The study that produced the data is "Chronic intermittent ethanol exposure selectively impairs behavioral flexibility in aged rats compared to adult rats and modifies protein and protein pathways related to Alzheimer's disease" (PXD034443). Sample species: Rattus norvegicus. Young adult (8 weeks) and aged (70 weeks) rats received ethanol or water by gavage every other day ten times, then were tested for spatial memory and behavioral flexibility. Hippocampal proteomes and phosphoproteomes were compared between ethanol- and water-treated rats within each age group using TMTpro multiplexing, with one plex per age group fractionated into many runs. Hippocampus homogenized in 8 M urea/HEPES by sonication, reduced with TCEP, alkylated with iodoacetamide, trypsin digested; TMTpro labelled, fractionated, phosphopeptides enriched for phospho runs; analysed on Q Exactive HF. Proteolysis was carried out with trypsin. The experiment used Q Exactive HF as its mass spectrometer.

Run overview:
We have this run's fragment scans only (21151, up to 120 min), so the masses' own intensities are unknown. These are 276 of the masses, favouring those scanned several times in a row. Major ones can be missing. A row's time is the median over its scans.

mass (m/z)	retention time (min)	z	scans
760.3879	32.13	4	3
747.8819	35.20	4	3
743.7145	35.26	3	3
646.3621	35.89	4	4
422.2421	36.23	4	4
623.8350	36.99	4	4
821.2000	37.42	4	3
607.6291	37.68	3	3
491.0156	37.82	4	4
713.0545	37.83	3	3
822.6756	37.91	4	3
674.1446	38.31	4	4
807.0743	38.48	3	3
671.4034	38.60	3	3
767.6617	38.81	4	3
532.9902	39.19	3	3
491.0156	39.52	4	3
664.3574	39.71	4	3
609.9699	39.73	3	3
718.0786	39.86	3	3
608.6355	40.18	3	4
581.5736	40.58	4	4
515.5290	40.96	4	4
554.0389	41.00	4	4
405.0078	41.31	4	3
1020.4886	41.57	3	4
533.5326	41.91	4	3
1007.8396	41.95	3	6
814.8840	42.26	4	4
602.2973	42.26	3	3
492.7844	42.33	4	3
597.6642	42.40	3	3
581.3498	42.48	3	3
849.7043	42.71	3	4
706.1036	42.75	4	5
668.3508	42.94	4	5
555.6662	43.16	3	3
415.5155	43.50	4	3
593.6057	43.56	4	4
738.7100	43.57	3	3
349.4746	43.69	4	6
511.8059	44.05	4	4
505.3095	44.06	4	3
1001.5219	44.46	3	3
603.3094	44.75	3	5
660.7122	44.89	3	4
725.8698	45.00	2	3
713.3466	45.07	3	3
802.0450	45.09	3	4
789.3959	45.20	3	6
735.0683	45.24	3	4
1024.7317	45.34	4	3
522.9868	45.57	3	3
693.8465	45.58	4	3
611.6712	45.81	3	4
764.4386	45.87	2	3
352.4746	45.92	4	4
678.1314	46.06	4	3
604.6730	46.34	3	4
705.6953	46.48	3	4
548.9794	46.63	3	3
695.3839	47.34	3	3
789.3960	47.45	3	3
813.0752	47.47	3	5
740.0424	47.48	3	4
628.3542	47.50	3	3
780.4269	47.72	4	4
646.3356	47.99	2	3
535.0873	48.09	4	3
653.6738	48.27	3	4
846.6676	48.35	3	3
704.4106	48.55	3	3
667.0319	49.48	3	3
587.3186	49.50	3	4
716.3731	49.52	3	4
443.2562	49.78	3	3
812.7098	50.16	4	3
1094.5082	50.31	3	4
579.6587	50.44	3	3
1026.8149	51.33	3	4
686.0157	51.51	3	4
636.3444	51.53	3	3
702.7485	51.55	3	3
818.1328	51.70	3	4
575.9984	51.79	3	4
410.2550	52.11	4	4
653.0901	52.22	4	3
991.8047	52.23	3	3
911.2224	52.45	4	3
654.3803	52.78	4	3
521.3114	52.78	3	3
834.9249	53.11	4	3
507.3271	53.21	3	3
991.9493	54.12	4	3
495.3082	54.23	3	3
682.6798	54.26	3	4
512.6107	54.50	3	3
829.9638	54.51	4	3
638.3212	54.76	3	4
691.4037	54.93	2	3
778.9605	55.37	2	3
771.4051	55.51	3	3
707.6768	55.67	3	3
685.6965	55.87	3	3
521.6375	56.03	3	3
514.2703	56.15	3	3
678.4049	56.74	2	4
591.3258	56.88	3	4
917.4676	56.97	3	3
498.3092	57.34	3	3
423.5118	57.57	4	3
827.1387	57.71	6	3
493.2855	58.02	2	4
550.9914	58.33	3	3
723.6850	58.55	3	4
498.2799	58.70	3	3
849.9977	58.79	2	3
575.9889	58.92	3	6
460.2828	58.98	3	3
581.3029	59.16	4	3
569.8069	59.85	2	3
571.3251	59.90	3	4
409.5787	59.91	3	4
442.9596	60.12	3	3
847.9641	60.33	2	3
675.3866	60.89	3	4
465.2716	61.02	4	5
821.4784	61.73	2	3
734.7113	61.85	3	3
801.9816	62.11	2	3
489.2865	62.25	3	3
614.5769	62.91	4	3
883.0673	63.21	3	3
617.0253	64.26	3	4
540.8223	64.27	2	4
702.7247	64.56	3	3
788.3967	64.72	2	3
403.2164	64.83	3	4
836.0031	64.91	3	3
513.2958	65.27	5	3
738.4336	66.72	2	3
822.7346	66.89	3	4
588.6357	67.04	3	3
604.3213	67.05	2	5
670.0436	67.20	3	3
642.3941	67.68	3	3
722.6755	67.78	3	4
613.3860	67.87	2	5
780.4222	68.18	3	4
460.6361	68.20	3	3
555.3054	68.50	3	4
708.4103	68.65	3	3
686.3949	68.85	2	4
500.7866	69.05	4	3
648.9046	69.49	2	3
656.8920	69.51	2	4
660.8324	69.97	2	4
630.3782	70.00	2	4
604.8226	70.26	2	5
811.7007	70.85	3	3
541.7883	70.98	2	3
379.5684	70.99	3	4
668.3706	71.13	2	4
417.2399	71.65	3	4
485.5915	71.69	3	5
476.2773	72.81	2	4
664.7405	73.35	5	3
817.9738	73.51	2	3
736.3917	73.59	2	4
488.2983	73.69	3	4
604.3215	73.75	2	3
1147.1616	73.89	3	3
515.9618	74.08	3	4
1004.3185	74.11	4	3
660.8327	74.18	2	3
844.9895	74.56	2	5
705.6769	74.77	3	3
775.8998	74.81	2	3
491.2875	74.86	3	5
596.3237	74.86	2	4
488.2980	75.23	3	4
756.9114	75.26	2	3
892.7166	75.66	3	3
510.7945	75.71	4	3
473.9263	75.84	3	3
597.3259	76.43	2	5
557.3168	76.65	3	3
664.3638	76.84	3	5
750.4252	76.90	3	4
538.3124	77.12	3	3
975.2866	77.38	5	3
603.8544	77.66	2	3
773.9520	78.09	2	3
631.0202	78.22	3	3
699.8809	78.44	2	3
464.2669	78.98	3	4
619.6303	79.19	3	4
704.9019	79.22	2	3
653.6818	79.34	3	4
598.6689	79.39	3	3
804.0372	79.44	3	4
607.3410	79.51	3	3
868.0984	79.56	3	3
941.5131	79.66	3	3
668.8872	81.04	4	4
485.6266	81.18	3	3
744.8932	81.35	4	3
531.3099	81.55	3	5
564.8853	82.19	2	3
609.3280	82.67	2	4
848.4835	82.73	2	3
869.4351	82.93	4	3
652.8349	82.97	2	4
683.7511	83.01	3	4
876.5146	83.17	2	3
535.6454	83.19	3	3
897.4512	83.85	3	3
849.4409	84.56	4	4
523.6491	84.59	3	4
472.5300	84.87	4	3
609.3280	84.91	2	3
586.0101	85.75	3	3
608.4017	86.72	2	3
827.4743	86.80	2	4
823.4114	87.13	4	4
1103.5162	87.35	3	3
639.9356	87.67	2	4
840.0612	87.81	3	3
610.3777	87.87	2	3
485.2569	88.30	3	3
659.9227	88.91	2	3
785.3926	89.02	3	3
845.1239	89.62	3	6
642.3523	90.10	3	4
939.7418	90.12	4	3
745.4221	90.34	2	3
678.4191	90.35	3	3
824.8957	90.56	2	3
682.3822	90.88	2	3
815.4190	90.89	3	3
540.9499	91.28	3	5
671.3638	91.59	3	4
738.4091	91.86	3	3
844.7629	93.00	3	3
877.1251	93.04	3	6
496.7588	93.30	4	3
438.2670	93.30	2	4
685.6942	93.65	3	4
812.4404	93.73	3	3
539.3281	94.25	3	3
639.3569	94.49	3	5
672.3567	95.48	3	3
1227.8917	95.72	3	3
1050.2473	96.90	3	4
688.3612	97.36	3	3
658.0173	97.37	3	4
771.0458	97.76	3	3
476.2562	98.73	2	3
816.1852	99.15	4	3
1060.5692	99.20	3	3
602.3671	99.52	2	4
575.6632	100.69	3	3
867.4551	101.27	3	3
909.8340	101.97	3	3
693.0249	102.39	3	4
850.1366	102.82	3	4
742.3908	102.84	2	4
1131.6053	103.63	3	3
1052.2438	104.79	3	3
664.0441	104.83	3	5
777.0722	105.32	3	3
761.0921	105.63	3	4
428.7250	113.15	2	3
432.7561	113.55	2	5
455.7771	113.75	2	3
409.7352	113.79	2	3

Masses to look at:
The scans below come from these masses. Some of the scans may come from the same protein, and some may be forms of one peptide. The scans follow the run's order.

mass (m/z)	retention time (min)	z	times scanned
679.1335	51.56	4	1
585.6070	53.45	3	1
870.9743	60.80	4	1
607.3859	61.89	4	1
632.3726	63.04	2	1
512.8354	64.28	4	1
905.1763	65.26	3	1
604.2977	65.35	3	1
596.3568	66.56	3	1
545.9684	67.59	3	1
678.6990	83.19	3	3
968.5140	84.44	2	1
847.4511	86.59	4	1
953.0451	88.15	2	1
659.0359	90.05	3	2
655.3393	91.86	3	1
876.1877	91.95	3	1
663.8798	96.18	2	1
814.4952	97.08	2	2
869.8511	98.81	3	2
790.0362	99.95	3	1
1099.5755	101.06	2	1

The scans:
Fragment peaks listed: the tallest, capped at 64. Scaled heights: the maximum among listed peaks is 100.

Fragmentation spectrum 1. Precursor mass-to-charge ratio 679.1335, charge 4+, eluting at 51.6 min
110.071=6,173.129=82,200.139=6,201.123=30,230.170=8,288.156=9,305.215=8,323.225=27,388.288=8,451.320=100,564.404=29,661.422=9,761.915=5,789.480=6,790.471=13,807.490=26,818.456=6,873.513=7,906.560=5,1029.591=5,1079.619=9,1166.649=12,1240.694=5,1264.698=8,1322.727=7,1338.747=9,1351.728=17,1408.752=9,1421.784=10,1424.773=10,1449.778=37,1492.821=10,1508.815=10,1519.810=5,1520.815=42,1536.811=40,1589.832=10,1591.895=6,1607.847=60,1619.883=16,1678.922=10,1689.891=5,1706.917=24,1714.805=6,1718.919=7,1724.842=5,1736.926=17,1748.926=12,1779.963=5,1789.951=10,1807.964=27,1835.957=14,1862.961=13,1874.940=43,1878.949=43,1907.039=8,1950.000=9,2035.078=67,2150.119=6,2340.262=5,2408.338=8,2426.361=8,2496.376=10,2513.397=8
Annotation:
- 110.071: immonium H
- 305.215: tag ion
- 451.320: y1
- 564.404: y2
- 661.422: y3-NH3
- 789.480: y4-H2O
- 790.471: y4-NH3
- 807.490: y4
- 906.560: y5
- 1718.919: b15-H2O
- 1736.926: b15
- 1779.963: a16
- 1789.951: b16-H2O
- 1807.964: b16
- 1907.039: b17
- 2150.119: b19
Rank 1: [+304.2071]-TVSPGSVSPIHGQGQAVENLK[+304.2071] - strong, 90%

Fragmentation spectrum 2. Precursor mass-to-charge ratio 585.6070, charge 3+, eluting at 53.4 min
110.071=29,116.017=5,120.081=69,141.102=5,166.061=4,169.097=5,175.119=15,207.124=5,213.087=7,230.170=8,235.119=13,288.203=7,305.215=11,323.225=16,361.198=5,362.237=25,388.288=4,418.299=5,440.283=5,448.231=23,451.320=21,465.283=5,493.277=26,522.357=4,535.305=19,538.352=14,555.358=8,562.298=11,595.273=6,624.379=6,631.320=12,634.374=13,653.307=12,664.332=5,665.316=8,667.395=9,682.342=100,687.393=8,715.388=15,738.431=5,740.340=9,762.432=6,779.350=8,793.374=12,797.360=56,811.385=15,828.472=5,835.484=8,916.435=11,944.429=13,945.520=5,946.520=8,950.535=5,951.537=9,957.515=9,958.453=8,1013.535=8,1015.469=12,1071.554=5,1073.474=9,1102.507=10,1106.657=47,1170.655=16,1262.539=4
Annotation:
- 110.071: immonium H
- 120.081: immonium F
- 175.119: y1
- 207.124: int PH-CO
- 235.119: int PH
- 305.215: tag ion
- 361.198: y2
- 362.237: b1
- 448.231: y3
- 465.283: a2
- 493.277: b2
- 653.307: b3
- 664.332: y5-H2O
- 665.316: y5-NH3
- 682.342: y5
- 740.340: b4
- 779.350: b5-H2O
- 793.374: y6-H2O
- 797.360: b5
- 811.385: y6
- 916.435: a6
- 944.429: b6
- 958.453: y7
- 1015.469: y8
- 1073.474: b7
- 1102.507: y9
- 1262.539: y10
Rank 1: [+304.2071]-GMC[+57.0215]SGFEPHSWR - very strong, 99%

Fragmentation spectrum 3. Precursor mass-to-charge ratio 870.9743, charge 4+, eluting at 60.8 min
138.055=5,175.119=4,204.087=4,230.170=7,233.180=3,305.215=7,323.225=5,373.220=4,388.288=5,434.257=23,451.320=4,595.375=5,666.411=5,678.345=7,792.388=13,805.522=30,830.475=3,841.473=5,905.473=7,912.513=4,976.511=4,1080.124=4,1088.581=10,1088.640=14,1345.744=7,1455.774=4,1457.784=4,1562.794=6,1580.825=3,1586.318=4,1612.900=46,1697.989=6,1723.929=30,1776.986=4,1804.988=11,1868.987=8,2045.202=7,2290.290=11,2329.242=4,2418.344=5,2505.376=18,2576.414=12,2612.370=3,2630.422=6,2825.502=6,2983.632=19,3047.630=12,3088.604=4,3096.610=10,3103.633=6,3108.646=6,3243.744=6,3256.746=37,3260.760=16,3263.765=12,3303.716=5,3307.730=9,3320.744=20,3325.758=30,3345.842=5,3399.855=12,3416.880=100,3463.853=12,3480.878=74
Annotation:
- 175.119: y1
- 305.215: tag ion
- 373.220: y3
- 434.257: b1
- 678.345: b3
- 792.388: b4
- 805.522: y4
- 841.473: b5-CH4SO
- 905.473: b5
- 912.513: b6-CH4SO
- 976.511: b6
- 1080.124: y14++
- 1088.640: y7
- 1345.744: y9
- 1612.900: y12
- 1804.988: b11-CH4SO
- 1868.987: b11
- 2045.202: y13
- 2290.290: y15
- 2329.242: b16-CH4SO
- 2418.344: y16
- 2505.376: y17
- 2576.414: y18
- 2612.370: b19-CH4SO
- 2983.632: y22-CH4SO
- 3047.630: y22
- 3108.646: b20
- 3480.878: prec
Rank 1: [+304.2071]-EPM[+15.9949]NLASQMNK[+304.2071]PGIQEPADK[+304.2071]PTR - very strong, 99%

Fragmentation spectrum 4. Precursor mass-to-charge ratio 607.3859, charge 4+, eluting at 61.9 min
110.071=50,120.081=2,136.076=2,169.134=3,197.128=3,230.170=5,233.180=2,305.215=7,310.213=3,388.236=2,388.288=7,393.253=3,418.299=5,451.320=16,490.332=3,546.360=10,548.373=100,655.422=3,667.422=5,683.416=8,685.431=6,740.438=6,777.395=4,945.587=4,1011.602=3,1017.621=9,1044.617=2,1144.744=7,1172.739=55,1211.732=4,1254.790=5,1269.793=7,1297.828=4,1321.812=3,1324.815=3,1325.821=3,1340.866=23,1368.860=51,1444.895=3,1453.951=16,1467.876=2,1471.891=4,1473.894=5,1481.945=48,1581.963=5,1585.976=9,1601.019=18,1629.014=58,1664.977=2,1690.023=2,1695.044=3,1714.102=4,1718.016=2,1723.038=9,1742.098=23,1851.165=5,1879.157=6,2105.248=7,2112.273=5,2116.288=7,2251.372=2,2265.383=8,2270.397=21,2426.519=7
Annotation:
- 110.071: immonium H
- 120.081: immonium F
- 169.134: int PV-CO
- 197.128: int PV
- 305.215: tag ion
- 310.213: int PVI
- 418.299: b1
- 451.320: y1
- 490.332: int GK[+304.2071]
- 546.360: b3
- 548.373: y2
- 655.422: a4
- 667.422: y3-H2O
- 683.416: b4
- 685.431: y3
- 740.438: b5
- 945.587: y5
- 1144.744: a6
- 1172.739: b6
- 1254.790: y8
- 1269.793: b7
- 1340.866: a8
- 1368.860: b8
- 1453.951: a9
- 1481.945: b9
- 1601.019: a10
- 1629.014: b10
- 1714.102: a11
- 1742.098: b11
- 1851.165: a12
- 1879.157: b12
- 2426.519: prec
Rank 1: [+304.2071]-IGAHGK[+304.2071]PVIFLHPK[+304.2071] - very strong, 99%

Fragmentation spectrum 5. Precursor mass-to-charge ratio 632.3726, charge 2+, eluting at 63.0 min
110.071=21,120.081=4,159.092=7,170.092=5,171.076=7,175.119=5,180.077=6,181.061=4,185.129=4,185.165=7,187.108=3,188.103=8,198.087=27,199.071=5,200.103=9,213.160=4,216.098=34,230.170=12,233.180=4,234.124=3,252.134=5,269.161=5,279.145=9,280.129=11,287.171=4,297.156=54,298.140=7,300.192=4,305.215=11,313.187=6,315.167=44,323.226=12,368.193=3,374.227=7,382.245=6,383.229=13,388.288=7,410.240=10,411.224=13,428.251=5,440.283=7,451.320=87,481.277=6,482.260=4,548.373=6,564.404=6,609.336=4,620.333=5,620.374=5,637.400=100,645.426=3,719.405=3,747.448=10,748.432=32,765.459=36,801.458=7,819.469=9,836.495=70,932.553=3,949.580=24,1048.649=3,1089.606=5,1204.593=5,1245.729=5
Annotation:
- 159.092: immonium W
- 185.129: int IA
- 185.165: int VI-CO
- 187.108: int SV
- 188.103: a2
- 198.087: b2-H2O
- 199.071: b2-NH3
- 200.103: int AQ
- 213.160: int VI
- 216.098: b2
- 287.171: a3
- 297.156: b3-H2O
- 298.140: b3-NH3
- 300.192: int SVI
- 305.215: tag ion
- 313.187: int IAQ
- 315.167: b3
- 410.240: b4-H2O
- 411.224: b4-NH3
- 428.251: b4
- 451.320: y1
- 481.277: b5-H2O
- 482.260: b5-NH3
- 609.336: b6-H2O
- 620.374: y2-NH3
- 637.400: y2
- 747.448: y3-H2O
- 748.432: y3-NH3
- 765.459: y3
- 819.469: y4-NH3
- 836.495: y4
- 932.553: y5-NH3
- 949.580: y5
- 1048.649: y6
Rank 1: QSVIAQWK[+304.2071] - very strong, 99%

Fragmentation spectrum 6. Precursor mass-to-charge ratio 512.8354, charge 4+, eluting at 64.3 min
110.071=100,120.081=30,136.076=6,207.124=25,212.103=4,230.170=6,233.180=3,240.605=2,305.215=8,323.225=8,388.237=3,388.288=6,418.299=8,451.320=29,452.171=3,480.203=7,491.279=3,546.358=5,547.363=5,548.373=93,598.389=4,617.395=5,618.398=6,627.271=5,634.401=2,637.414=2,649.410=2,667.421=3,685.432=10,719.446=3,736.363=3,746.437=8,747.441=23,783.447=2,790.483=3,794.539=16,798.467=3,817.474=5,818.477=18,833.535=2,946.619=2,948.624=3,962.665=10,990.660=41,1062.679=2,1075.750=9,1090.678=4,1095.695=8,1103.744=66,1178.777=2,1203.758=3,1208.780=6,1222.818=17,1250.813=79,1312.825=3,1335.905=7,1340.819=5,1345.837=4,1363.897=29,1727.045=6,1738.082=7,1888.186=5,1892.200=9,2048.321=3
Against scan 4, the neutral mass is about 378.20 Da lighter. The peaks in common include that scan's y1, y2 and y3. Shifted by that mass: scan 4's b6 to 794.539 (b2 here), b8 to 990.660 (b4 here), b9 to 1103.744 (b5 here), b10 to 1250.813 (b6 here), b11 to 1363.897 (b7 here).
Annotation:
- 110.071: immonium H
- 120.081: immonium F
- 305.215: tag ion
- 451.320: y1
- 548.373: y2
- 617.395: b6-NH3++
- 667.421: y3-H2O
- 685.432: y3
- 794.539: b2
- 962.665: a4
- 990.660: b4
- 1075.750: a5
- 1103.744: b5
- 1222.818: a6
- 1250.813: b6
- 1335.905: a7
- 1363.897: b7
- 2048.321: prec
Rank 1: [+304.2071]-GK[+304.2071]PVIFLHPK[+304.2071] - very strong, 99%

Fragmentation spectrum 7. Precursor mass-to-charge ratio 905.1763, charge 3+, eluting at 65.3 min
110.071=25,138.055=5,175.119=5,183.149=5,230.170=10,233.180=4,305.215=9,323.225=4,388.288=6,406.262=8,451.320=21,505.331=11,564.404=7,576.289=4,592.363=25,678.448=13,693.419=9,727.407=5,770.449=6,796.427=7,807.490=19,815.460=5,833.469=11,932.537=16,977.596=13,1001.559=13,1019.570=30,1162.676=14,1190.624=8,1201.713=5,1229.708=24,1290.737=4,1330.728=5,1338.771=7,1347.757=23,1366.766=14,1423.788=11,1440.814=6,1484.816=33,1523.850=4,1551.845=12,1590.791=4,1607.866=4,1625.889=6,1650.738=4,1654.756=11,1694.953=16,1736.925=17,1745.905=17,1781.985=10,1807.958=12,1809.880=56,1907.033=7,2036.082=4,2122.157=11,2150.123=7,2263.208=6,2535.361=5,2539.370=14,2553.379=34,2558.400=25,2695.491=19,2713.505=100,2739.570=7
Same neutral mass as scan 1, at another charge, but 14 min later. Recurring here: scan 1's b15, b16, b17, b19, y1, y2 and y4.
Annotation:
- 110.071: immonium H
- 305.215: tag ion
- 406.262: b1
- 451.320: y1
- 505.331: b2
- 564.404: y2
- 592.363: b3
- 678.448: y3
- 796.427: b14-NH3++
- 807.490: y4
- 815.460: b6-H2O
- 833.469: b6
- 932.537: b7
- 977.596: y6
- 1001.559: b8-H2O
- 1019.570: b8
- 1162.676: y8
- 1201.713: a10
- 1229.708: b10
- 1290.737: y9
- 1330.728: y10-NH3
- 1338.771: a11
- 1347.757: y10
- 1366.766: b11
- 1423.788: b12
- 1484.816: y11
- 1523.850: a13
- 1551.845: b13
- 1694.953: y13
- 1736.925: b15
- 1781.985: y14
- 1807.958: b16
- 1907.033: b17
- 2036.082: b18
- 2122.157: y18
- 2150.123: b19
- 2263.208: b20
- 2713.505: prec
Rank 1: [+304.2071]-TVSPGSVSPIHGQGQAVENLK[+304.2071] - very strong, 99%

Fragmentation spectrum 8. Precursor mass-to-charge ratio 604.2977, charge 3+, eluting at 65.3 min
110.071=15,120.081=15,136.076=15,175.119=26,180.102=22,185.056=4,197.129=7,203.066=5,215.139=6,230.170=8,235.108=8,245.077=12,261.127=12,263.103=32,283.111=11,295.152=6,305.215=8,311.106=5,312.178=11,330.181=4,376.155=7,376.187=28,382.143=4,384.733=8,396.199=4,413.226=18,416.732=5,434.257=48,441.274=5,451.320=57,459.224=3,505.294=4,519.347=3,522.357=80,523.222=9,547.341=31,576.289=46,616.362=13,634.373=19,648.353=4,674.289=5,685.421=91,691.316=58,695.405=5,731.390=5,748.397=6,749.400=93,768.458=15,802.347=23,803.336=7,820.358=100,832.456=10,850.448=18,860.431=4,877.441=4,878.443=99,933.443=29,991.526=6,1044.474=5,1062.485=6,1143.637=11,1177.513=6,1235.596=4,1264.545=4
Annotation:
- 110.071: immonium H
- 136.076: immonium Y
- 175.119: y1
- 185.056: int SD-H2O
- 203.066: int SD
- 245.077: int DE
- 295.152: y2-NH3
- 305.215: tag ion
- 312.178: y2
- 396.199: y3-NH3
- 413.226: y3
- 434.257: b1
- 519.347: a2
- 547.341: b2
- 576.289: y4
- 616.362: b3-H2O
- 634.373: b3
- 674.289: y5-NH3
- 691.316: y5
- 731.390: b4-H2O
- 749.400: b4
- 802.347: y6-H2O
- 803.336: y6-NH3
- 820.358: y6
- 850.448: a5
- 860.431: b5-H2O
- 878.443: b5
- 933.443: y7
- 991.526: b6
- 1044.474: y8-H2O
- 1062.485: y8
- 1177.513: y9
- 1235.596: b8
- 1264.545: y10
Rank 1: [+304.2071]-ELSDEIEDYTHR - very strong, 99%

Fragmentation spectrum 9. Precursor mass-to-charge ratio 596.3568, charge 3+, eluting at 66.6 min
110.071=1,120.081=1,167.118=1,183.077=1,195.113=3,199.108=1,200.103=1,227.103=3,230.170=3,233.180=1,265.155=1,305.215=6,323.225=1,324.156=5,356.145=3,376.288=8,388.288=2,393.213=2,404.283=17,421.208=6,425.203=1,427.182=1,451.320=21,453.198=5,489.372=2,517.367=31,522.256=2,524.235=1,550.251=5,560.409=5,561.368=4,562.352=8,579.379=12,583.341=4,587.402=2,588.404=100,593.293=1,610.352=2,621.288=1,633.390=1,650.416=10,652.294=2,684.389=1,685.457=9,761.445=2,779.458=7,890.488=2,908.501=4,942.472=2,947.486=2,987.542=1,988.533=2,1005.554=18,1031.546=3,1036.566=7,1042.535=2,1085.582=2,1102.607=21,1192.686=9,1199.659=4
Annotation:
- 167.118: int PP-CO
- 195.113: int PP
- 199.108: int PE-CO
- 200.103: int AQ
- 227.103: int PE
- 305.215: tag ion
- 324.156: int PPE
- 356.145: int PEE
- 376.288: a1
- 404.283: b1
- 421.208: int PPPE
- 427.182: int PEEA
- 451.320: y1
- 453.198: int PPEE
- 489.372: a2
- 517.367: b2
- 524.235: int PPEEA
- 550.251: int PPPEE
- 560.409: a3
- 561.368: y2-H2O
- 562.352: y2-NH3
- 579.379: y2
- 588.404: b3
- 621.288: int PPPEEA
- 633.390: y3-NH3
- 650.416: y3
- 652.294: int PPEEAQ
- 685.457: b4
- 761.445: y4-H2O
- 779.458: y4
- 890.488: y5-H2O
- 908.501: y5
- 987.542: y6-H2O
- 988.533: y6-NH3
- 1005.554: y6
- 1085.582: y7-NH3
- 1102.607: y7
- 1199.659: y8
Rank 1: [+304.2071]-VLAPPPEEAQK[+304.2071] - very strong, 99%

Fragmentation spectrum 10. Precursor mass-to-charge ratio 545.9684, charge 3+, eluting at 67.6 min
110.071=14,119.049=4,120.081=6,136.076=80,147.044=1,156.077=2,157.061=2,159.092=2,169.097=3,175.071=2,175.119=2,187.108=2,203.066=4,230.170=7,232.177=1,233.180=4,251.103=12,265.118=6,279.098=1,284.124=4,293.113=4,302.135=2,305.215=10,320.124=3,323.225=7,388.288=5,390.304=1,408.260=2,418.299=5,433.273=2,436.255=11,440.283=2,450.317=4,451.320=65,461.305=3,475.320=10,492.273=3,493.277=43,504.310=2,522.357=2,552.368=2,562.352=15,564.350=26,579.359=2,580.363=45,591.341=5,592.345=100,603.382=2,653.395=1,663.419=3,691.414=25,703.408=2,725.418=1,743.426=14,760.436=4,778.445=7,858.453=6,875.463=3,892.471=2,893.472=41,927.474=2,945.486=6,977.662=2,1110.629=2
Annotation:
- 136.076: immonium Y
- 169.097: int VS-H2O
- 175.071: int SD-CO
- 187.108: int VS
- 203.066: int SD
- 251.103: int DY-CO
- 265.118: int YE-CO
- 279.098: int DY
- 284.124: int VSD-H2O
- 293.113: int YE
- 302.135: int VSD
- 305.215: tag ion
- 408.260: a1
- 436.255: b1
- 451.320: y1
- 493.277: b2
- 562.352: y2-H2O
- 564.350: a3
- 580.363: y2
- 592.345: b3
- 663.419: a4
- 691.414: b4
- 725.418: y3-H2O
- 743.426: y3
- 760.436: b5-H2O
- 778.445: b5
- 858.453: y4
- 875.463: b6-H2O
- 893.472: b6
- 927.474: y5-H2O
- 945.486: y5
Rank 1: [+304.2071]-MGVVSDYEK[+304.2071] - very strong, 99%

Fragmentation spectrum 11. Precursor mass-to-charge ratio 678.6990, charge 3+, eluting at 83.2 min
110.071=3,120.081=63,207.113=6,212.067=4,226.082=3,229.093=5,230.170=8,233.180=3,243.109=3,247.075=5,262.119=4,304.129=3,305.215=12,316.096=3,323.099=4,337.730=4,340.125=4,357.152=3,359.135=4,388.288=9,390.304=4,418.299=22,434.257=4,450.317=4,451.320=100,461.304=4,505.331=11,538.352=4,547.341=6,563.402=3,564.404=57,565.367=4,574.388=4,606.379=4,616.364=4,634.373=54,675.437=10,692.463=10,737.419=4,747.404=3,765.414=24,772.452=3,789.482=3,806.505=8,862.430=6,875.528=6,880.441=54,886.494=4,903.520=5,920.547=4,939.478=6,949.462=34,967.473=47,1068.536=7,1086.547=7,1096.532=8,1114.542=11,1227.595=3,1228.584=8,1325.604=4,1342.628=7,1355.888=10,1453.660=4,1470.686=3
Annotation:
- 120.081: immonium F
- 229.093: int NN
- 243.109: int NQ
- 247.075: int MD
- 262.119: int FN
- 305.215: tag ion
- 357.152: int NNQ
- 390.304: a1
- 418.299: b1
- 451.320: y1
- 505.331: b2
- 564.404: y2
- 606.379: a3
- 616.364: b3-H2O
- 634.373: b3
- 675.437: y3-NH3
- 692.463: y3
- 737.419: a4
- 747.404: b4-H2O
- 765.414: b4
- 789.482: y4-NH3
- 806.505: y4
- 862.430: b5-H2O
- 880.441: b5
- 903.520: y5-NH3
- 920.547: y5
- 939.478: a6
- 949.462: b6-H2O
- 967.473: b6
- 1086.547: a7
- 1096.532: b7-H2O
- 1114.542: b7
- 1228.584: b8
- 1325.604: b9-NH3
- 1342.628: b9
- 1453.660: b10-NH3
- 1470.686: b10
Rank 1: [+304.2071]-LSEMDSFNNQLK[+304.2071] - very strong, 99%

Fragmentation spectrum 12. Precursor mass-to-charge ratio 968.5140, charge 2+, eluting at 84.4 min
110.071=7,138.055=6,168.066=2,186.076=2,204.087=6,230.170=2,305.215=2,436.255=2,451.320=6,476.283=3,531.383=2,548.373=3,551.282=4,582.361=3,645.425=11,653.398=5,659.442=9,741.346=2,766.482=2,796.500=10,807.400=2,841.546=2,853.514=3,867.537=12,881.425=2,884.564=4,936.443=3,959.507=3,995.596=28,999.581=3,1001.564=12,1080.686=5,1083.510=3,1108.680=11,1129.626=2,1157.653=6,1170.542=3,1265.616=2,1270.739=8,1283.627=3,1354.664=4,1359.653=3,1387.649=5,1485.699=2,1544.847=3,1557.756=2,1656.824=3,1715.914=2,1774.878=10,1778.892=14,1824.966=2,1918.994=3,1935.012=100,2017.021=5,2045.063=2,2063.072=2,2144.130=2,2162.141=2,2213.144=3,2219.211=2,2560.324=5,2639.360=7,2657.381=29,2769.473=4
Annotation:
- 305.215: tag ion
- 436.255: b1
- 451.320: y1
- 551.282: b2
- 582.361: y2
- 653.398: y3
- 766.482: y4
- 807.400: b4
- 853.514: y5
- 936.443: b5
- 959.507: prec-H2O++
- 1083.510: b6
- 1129.626: y7
- 1170.542: b7
- 1265.616: b8-H2O
- 1283.627: b8
- 1354.664: b9
- 1485.699: b10
Rank 1: [+304.2071]-MDQQEFSIAMK[+304.2071] - strong, 90%

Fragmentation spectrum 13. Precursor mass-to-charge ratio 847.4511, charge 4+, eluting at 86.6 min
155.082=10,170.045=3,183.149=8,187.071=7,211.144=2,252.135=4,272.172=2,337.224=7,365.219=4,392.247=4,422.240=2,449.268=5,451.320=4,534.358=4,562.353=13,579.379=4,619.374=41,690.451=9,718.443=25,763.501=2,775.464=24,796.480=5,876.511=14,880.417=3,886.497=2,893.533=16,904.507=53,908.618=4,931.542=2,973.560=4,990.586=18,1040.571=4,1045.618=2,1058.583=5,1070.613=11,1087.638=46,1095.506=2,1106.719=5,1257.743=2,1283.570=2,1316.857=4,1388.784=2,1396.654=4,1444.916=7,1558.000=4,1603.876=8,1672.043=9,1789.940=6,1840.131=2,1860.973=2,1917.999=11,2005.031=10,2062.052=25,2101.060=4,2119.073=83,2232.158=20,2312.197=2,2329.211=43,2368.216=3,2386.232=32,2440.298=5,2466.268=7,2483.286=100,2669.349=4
Annotation:
- 155.082: int PG
- 183.149: int PL-CO
- 187.071: int GE
- 211.144: int PL
- 252.135: int PGP
- 272.172: y2
- 365.219: int PGPL
- 392.247: b1
- 422.240: int PGPLG
- 449.268: b2
- 534.358: a3
- 562.353: b3
- 619.374: b4
- 690.451: a5
- 718.443: b5
- 775.464: b6
- 796.480: y7
- 876.511: y8-NH3
- 886.497: b7-H2O
- 893.533: y8
- 904.507: b7
- 973.560: y9-NH3
- 990.586: y9
- 1040.571: b9-H2O
- 1058.583: b9
- 1070.613: y10-NH3
- 1087.638: y10
- 1257.743: y12
- 1388.784: y13
- 1603.876: y15
- 1789.940: y17
- 1860.973: y18
- 1917.999: y19
- 2005.031: y20
- 2062.052: y21
- 2101.060: y22-H2O
- 2119.073: y22
- 2232.158: y23
- 2312.197: y24-NH3
- 2329.211: y24
- 2368.216: y25-H2O
- 2386.232: y25
- 2466.268: y26-NH3
- 2483.286: y26
- 2669.349: y28
Rank 1: [+304.2071]-SGLGVGEPGPLGGSGAGESQMGLPPPPASLRPR - very strong, 99%

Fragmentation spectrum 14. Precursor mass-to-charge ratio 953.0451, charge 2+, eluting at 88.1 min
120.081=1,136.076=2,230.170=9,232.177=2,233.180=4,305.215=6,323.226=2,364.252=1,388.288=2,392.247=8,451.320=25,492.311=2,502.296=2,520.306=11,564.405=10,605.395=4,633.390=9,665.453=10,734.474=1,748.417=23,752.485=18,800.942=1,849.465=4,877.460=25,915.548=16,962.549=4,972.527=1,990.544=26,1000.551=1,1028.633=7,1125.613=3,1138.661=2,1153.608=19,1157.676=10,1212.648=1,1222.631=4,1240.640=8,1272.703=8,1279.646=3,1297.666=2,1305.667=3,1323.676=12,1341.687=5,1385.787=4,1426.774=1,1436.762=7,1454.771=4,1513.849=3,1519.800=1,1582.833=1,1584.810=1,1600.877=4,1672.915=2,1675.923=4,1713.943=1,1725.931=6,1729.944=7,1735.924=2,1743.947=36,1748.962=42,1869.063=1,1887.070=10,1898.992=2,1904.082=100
Annotation:
- 136.076: immonium Y
- 305.215: tag ion
- 364.252: a1
- 392.247: b1
- 451.320: y1
- 492.311: a2
- 502.296: b2-H2O
- 520.306: b2
- 564.405: y2
- 605.395: a3
- 633.390: b3
- 665.453: y3
- 734.474: y4-H2O
- 748.417: b4
- 752.485: y4
- 849.465: a5
- 877.460: b5
- 915.548: y5
- 962.549: a6
- 972.527: b6-H2O
- 990.544: b6
- 1028.633: y6
- 1125.613: a7
- 1153.608: b7
- 1157.676: y7
- 1212.648: a8
- 1222.631: b8-H2O
- 1240.640: b8
- 1272.703: y8
- 1323.676: b9-H2O
- 1341.687: b9
- 1385.787: y9
- 1426.774: a10
- 1436.762: b10-H2O
- 1454.771: b10
- 1513.849: y10
Rank 1: [+304.2071]-SQIDELYSTIK[+304.2071] - very strong, 99%

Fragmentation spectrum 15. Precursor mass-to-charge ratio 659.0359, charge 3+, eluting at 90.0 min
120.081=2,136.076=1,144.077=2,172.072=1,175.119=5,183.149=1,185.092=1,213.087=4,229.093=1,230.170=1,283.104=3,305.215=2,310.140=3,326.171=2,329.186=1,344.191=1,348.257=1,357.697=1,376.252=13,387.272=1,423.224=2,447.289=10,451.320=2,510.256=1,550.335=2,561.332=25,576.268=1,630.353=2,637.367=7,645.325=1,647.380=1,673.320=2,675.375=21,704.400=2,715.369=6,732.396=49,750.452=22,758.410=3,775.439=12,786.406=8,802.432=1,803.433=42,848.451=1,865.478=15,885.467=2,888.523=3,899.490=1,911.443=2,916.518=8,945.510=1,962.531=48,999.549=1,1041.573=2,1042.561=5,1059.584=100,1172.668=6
Annotation:
- 136.076: immonium Y
- 144.077: int NG-CO
- 172.072: int NG
- 175.119: y1
- 185.092: int PD-CO
- 213.087: int PD
- 229.093: int NN
- 305.215: tag ion
- 310.140: int PPD
- 326.171: int PDL
- 348.257: a1
- 376.252: b1
- 387.272: y3
- 423.224: int LPPD
- 447.289: b2
- 510.256: int PPDLS
- 550.335: y4
- 561.332: b3
- 576.268: int PDLSY
- 637.367: y5
- 647.380: a4
- 673.320: int PPDLSY
- 675.375: b4
- 704.400: a5
- 715.369: b5-NH3
- 732.396: b5
- 750.452: y6
- 775.439: a6
- 786.406: b6-NH3
- 803.433: b6
- 848.451: y7-NH3
- 865.478: y7
- 888.523: a7
- 899.490: b7-NH3
- 916.518: b7
- 945.510: y8-NH3
- 962.531: y8
- 1041.573: y9-H2O
- 1042.561: y9-NH3
- 1059.584: y9
- 1172.668: y10
Rank 1: [+304.2071]-AANNGALPPDLSYIVR - very strong, 99%

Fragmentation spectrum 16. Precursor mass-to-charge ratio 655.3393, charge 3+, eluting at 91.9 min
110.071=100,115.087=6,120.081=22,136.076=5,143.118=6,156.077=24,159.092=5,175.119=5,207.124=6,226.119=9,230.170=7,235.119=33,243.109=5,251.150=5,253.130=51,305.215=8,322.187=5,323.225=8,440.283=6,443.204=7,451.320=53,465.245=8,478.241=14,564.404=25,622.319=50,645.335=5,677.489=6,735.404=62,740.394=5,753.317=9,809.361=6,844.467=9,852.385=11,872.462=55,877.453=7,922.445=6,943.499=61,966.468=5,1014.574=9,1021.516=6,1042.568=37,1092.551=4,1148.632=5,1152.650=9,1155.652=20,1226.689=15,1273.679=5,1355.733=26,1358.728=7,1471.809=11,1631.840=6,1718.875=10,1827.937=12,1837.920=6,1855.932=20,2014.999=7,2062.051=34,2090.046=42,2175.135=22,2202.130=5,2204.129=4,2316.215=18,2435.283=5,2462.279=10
Annotation:
- 110.071: immonium H
- 156.077: y1
- 226.119: int PQ
- 235.119: y2-H2O
- 251.150: int LH
- 253.130: y2
- 305.215: tag ion
- 322.187: int LHA
- 478.241: y4
- 622.319: b3
- 735.404: b4
- 809.361: y7
- 844.467: a5
- 872.462: b5
- 922.445: y8
- 943.499: b6
- 1014.574: a7
- 1021.516: y9
- 1042.568: b7
- 1092.551: y10
- 1155.652: b8
- 1226.689: b9
- 1355.733: b10
Rank 1: [+304.2071]-AMDLHAVLAEMPQPH - very strong, 99%

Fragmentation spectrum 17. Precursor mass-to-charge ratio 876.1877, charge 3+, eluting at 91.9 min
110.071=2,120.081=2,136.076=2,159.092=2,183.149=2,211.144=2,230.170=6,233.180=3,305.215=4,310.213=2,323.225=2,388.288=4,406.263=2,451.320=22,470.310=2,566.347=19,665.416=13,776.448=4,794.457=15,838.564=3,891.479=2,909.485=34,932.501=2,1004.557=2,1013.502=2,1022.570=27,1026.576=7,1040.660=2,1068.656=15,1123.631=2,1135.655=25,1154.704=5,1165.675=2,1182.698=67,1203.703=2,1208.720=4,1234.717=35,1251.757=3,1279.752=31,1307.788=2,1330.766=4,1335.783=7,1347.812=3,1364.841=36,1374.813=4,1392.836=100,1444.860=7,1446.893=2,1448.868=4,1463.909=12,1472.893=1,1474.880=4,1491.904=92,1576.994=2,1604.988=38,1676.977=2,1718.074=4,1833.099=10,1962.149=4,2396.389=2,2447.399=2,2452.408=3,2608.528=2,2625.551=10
Annotation:
- 183.149: int PL-CO
- 211.144: int PL
- 305.215: tag ion
- 310.213: int PLV
- 406.263: b1
- 451.320: y1
- 470.310: b3++
- 566.347: y2
- 665.416: y3
- 776.448: y4-H2O
- 794.457: y4
- 838.564: b2
- 891.479: y5-H2O
- 909.485: y5
- 1004.557: y6-H2O
- 1022.570: y6
- 1040.660: a4
- 1068.656: b4
- 1135.655: y7
- 1154.704: a5
- 1165.675: b5-NH3
- 1182.698: b5
- 1234.717: y8
- 1251.757: a6
- 1279.752: b6
- 1347.812: y9
- 1364.841: a7
- 1374.813: b7-H2O
- 1392.836: b7
- 1444.860: y10
- 1463.909: a8
- 1474.880: b8-NH3
- 1491.904: b8
- 1576.994: a9
- 1604.988: b9
- 1718.074: b10
- 1833.099: b11
- 1962.149: b12
Rank 1: [+304.2071]-TK[+304.2071]TENPLVLIDEVDK[+304.2071] - very strong, 99%

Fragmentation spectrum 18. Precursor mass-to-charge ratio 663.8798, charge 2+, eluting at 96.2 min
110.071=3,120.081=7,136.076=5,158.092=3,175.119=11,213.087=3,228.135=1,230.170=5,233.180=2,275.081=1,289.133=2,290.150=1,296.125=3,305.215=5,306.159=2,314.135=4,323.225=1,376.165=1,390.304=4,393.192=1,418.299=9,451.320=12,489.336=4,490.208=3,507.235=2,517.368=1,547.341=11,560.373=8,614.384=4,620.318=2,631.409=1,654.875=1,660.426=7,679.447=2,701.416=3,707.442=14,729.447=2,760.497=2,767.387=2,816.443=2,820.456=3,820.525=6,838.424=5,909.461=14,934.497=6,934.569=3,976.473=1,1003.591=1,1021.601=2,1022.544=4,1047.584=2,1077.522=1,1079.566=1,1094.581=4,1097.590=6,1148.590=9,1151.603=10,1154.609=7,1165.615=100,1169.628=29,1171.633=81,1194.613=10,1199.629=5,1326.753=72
Annotation:
- 120.081: immonium F
- 158.092: y1-NH3
- 175.119: y1
- 289.133: y2-NH3
- 305.215: tag ion
- 306.159: y2
- 376.165: y3-NH3
- 390.304: a1
- 393.192: y3
- 418.299: b1
- 489.336: b2
- 490.208: y4-NH3
- 507.235: y4
- 560.373: b3
- 620.318: y5
- 654.875: prec-H2O++
- 679.447: a4
- 707.442: b4
- 767.387: y6
- 820.525: b5
- 838.424: y7
- 909.461: y8
- 934.569: b6
- 1003.591: b7-H2O
- 1021.601: b7
- 1326.753: prec
Rank 1: [+304.2071]-LAAFLNSMR - very strong, 99%

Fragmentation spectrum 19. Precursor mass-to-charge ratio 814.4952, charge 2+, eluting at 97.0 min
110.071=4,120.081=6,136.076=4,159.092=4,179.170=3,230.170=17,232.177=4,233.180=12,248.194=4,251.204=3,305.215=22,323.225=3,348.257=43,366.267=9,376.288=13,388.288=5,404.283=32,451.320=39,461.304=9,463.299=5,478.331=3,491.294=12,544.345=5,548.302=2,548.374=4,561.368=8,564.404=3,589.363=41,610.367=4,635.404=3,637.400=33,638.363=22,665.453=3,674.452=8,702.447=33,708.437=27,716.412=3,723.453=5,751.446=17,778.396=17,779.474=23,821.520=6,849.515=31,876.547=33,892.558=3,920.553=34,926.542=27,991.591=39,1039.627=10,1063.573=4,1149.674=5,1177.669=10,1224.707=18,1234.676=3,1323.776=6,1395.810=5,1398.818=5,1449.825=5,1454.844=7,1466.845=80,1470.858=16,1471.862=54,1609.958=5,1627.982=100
Annotation:
- 120.081: immonium F
- 159.092: immonium W
- 305.215: tag ion
- 376.288: a1
- 404.283: b1
- 451.320: y1
- 461.304: b2
- 561.368: a3
- 589.363: b3
- 637.400: y2
- 674.452: a4
- 702.447: b4
- 708.437: y3
- 779.474: y4
- 821.520: a5
- 849.515: b5
- 892.558: a6
- 920.553: b6
- 926.542: y5
- 991.591: b7
- 1039.627: y6
- 1149.674: a8
- 1177.669: b8
- 1224.707: y8
- 1627.982: prec
Rank 1: [+304.2071]-VGQIFAAWK[+304.2071] - weak, 60%; alternatively [+304.2071]-VGQLFAAWK[+304.2071] - weak, 40%

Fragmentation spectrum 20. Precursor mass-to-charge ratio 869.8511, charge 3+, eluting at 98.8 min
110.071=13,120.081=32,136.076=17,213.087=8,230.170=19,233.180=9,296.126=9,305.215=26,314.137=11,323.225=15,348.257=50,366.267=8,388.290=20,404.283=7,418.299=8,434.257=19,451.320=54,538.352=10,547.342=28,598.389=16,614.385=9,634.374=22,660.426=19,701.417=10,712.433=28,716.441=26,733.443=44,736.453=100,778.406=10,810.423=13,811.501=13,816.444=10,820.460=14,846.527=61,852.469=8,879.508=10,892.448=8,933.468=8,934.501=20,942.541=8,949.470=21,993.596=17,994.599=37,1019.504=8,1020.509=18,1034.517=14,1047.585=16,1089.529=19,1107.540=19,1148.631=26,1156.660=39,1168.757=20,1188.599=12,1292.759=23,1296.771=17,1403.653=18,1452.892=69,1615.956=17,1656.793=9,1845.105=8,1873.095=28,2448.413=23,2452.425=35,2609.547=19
Annotation:
- 120.081: immonium F
- 136.076: immonium Y
- 305.215: tag ion
- 434.257: b1
- 451.320: y1
- 538.352: y2
- 547.342: b2
- 634.374: b3
- 716.441: int PWK[+304.2071]
- 733.443: b4
- 736.453: y4
- 846.527: b5
- 879.508: int YPWK[+304.2071]
- 993.596: b6
- 1156.660: b7
- 1168.757: y5
Rank 1: [+304.2071]-ELSVLFYPWK[+304.2071]PTSK[+304.2071] - very strong, 99%
Probably co-isolated: [+304.2071]-WASENGASVEGFEMVNFK[+304.2071] (3+), giving y2 598.389, y3 712.433, b4 778.406, y4 811.501, b5 892.448, y5 942.541, b6 949.470, b7 1020.509, b8 1107.540

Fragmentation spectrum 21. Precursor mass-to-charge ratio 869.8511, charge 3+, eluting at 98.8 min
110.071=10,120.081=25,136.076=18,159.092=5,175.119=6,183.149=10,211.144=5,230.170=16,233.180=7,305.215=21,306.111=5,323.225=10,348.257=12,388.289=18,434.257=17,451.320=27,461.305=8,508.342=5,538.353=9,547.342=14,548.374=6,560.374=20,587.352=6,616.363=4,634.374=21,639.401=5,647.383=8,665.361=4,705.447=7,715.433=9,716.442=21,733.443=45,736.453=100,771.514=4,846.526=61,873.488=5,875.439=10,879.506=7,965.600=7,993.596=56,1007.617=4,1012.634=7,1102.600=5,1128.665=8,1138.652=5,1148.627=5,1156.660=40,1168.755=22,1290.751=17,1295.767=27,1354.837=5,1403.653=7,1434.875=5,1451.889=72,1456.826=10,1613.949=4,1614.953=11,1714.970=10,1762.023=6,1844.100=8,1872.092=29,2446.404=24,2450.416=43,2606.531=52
Same precursor as scan 20 and at about the same time. Shared peaks include that scan's b4, b5, b6, b7, y1, y2, y4 and y5.
Annotation:
- 120.081: immonium F
- 136.076: immonium Y
- 159.092: immonium W
- 305.215: tag ion
- 434.257: b1
- 451.320: y1
- 538.353: y2
- 547.342: b2
- 616.363: b3-H2O
- 634.374: b3
- 639.401: y3
- 705.447: a4
- 715.433: b4-H2O
- 716.442: int PWK[+304.2071]
- 733.443: b4
- 736.453: y4
- 846.526: b5
- 879.506: int YPWK[+304.2071]
- 965.600: a6
- 993.596: b6
- 1128.665: a7
- 1138.652: b7-H2O
- 1156.660: b7
- 1168.755: y5
- 1354.837: y6
- 1434.875: y7-NH3
- 1451.889: y7
- 1614.953: y8
- 1762.023: y9
- 1844.100: a10
- 1872.092: b10
Rank 1: [+304.2071]-ELSVLFYPWK[+304.2071]PTSK[+304.2071] - very strong, 99%

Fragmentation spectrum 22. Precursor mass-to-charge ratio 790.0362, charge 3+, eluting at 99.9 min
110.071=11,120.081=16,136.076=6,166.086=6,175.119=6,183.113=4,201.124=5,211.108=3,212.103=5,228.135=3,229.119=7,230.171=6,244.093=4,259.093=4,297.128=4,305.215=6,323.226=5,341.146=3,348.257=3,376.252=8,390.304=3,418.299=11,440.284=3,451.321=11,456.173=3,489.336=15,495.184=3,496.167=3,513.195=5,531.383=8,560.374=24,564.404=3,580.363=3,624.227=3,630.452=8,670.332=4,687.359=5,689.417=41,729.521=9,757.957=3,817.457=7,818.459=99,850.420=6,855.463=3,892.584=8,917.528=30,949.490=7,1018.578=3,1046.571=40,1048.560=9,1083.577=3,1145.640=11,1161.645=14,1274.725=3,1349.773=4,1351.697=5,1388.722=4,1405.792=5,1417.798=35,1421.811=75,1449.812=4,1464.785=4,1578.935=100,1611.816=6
Annotation:
- 120.081: immonium F
- 166.086: y1
- 297.128: y2
- 305.215: tag ion
- 341.146: int PNE
- 348.257: a1
- 376.252: b1
- 456.173: int PNED
- 489.336: b2
- 513.195: int PNEDG
- 560.374: b3
- 689.417: b4
- 818.459: b5
- 917.528: b6
- 1018.578: a7
- 1046.571: b7
- 1145.640: b8
- 1388.722: b10
Rank 1: [+304.2071]-ALAEEVEVQDGPNEDGNMF - very strong, 99%

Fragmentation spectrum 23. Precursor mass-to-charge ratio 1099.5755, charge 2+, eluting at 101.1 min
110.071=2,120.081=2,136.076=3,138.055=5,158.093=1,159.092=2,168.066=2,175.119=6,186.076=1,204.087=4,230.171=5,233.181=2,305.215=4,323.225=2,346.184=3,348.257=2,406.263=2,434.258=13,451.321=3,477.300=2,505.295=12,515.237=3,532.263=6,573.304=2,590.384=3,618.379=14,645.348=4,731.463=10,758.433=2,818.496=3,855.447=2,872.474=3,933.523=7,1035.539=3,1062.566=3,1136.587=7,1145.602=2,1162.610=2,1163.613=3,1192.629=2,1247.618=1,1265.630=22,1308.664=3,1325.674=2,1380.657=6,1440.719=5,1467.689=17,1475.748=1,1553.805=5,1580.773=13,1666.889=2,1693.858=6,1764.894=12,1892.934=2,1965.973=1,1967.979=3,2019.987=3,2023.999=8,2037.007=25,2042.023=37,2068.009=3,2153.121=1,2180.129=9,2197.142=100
Annotation:
- 136.076: immonium Y
- 158.093: y1-NH3
- 159.092: immonium W
- 175.119: y1
- 305.215: tag ion
- 346.184: y3
- 406.263: a1
- 434.258: b1
- 477.300: a2
- 505.295: b2
- 515.237: y4-NH3
- 532.263: y4
- 590.384: a3
- 618.379: b3
- 645.348: y5
- 731.463: b4
- 758.433: y6
- 818.496: b5
- 855.447: y7-NH3
- 872.474: y7
- 933.523: b6
- 1035.539: y8
- 1062.566: b7
- 1136.587: y9
- 1145.602: b8-H2O
- 1163.613: b8
- 1247.618: y10-H2O
- 1265.630: y10
- 1308.664: b9-H2O
- 1380.657: y11
- 1440.719: b10
- 1467.689: y12
- 1553.805: b11
- 1580.773: y13
- 1666.889: b12
- 1693.858: y14
- 1764.894: y15
Rank 1: [+304.2071]-EALLSDETYNIIWGNR - very strong, 99%

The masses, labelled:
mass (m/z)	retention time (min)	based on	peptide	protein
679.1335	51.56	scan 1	[+304.2071]-TVSPGSVSPIHGQGQAVENLK[+304.2071]	Itsn2
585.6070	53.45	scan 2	[+304.2071]-GMC[+57.0215]SGFEPHSWR	Lmcd1
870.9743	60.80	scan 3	[+304.2071]-EPM[+15.9949]NLASQMNK[+304.2071]PGIQEPADK[+304.2071]PTR	Scai
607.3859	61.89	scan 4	[+304.2071]-IGAHGK[+304.2071]PVIFLHPK[+304.2071]	Mcee
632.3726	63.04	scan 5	QSVIAQWK[+304.2071]	Faah
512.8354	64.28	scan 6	[+304.2071]-GK[+304.2071]PVIFLHPK[+304.2071]	Mcee
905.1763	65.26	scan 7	[+304.2071]-TVSPGSVSPIHGQGQAVENLK[+304.2071]	Itsn2
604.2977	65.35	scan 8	[+304.2071]-ELSDEIEDYTHR	Scai
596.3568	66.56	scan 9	[+304.2071]-VLAPPPEEAQK[+304.2071]	Nrbp2
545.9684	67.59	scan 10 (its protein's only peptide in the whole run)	[+304.2071]-MGVVSDYEK[+304.2071]	Uba5 (rests on one peptide)
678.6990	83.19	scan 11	[+304.2071]-LSEMDSFNNQLK[+304.2071]	Itsn2
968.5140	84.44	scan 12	[+304.2071]-MDQQEFSIAMK[+304.2071]	Itsn2
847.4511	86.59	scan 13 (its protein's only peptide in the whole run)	[+304.2071]-SGLGVGEPGPLGGSGAGESQMGLPPPPASLRPR	Gipc1 (rests on one peptide)
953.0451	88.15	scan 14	[+304.2071]-SQIDELYSTIK[+304.2071]	Acsl1
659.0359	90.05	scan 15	[+304.2071]-AANNGALPPDLSYIVR	Cyc1
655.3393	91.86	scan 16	[+304.2071]-AMDLHAVLAEMPQPH	Nrbp2
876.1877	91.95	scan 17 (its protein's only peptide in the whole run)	[+304.2071]-TK[+304.2071]TENPLVLIDEVDK[+304.2071]	Lonp1 (rests on one peptide)
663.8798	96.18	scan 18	[+304.2071]-LAAFLNSMR	Faah
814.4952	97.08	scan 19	[+304.2071]-VGQIFAAWK[+304.2071] (I or L uncertain)	Hapln1
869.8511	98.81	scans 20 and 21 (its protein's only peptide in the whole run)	[+304.2071]-ELSVLFYPWK[+304.2071]PTSK[+304.2071]	Manba (rests on one peptide)
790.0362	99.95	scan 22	[+304.2071]-ALAEEVEVQDGPNEDGNMF	Cyc1
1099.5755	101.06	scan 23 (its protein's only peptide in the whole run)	[+304.2071]-EALLSDETYNIIWGNR	Tmem68 (rests on one peptide)

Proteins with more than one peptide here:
- Scans 1, 7, 11 and 12: 3 peptides of Intersectin 2 (Itsn2, A0A8I6A8K6). These scans cover residues 74-84, 644-655 and 901-921 of its 1716 residues.
- Scans 3 and 8: 2 peptides of Protein SCAI (Scai, A0A8I6GB80). These scans cover residues 205-216 and 308-330 of its 607 residues.
- Scans 4 and 6: 2 peptides of Methylmalonyl CoA epimerase (Mcee, A0A8I6AMQ5). These scans cover residues 213-226 of its 238 residues.
- Scans 5 and 18: 2 peptides of Fatty-acid amide hydrolase 1 (Faah, P97612). These scans cover residues 429-437 and 456-463 of its 579 residues.
- Scans 9 and 16: 2 peptides of Nuclear receptor binding protein 2 (Nrbp2, D3ZA69). These scans cover residues 336-350 and 394-404 of its 499 residues.
- Scans 15 and 22: 2 peptides of Cytochrome c-1 (Cyc1, D3ZFQ8). These scans cover residues 148-166 and 188-203 of its 326 residues.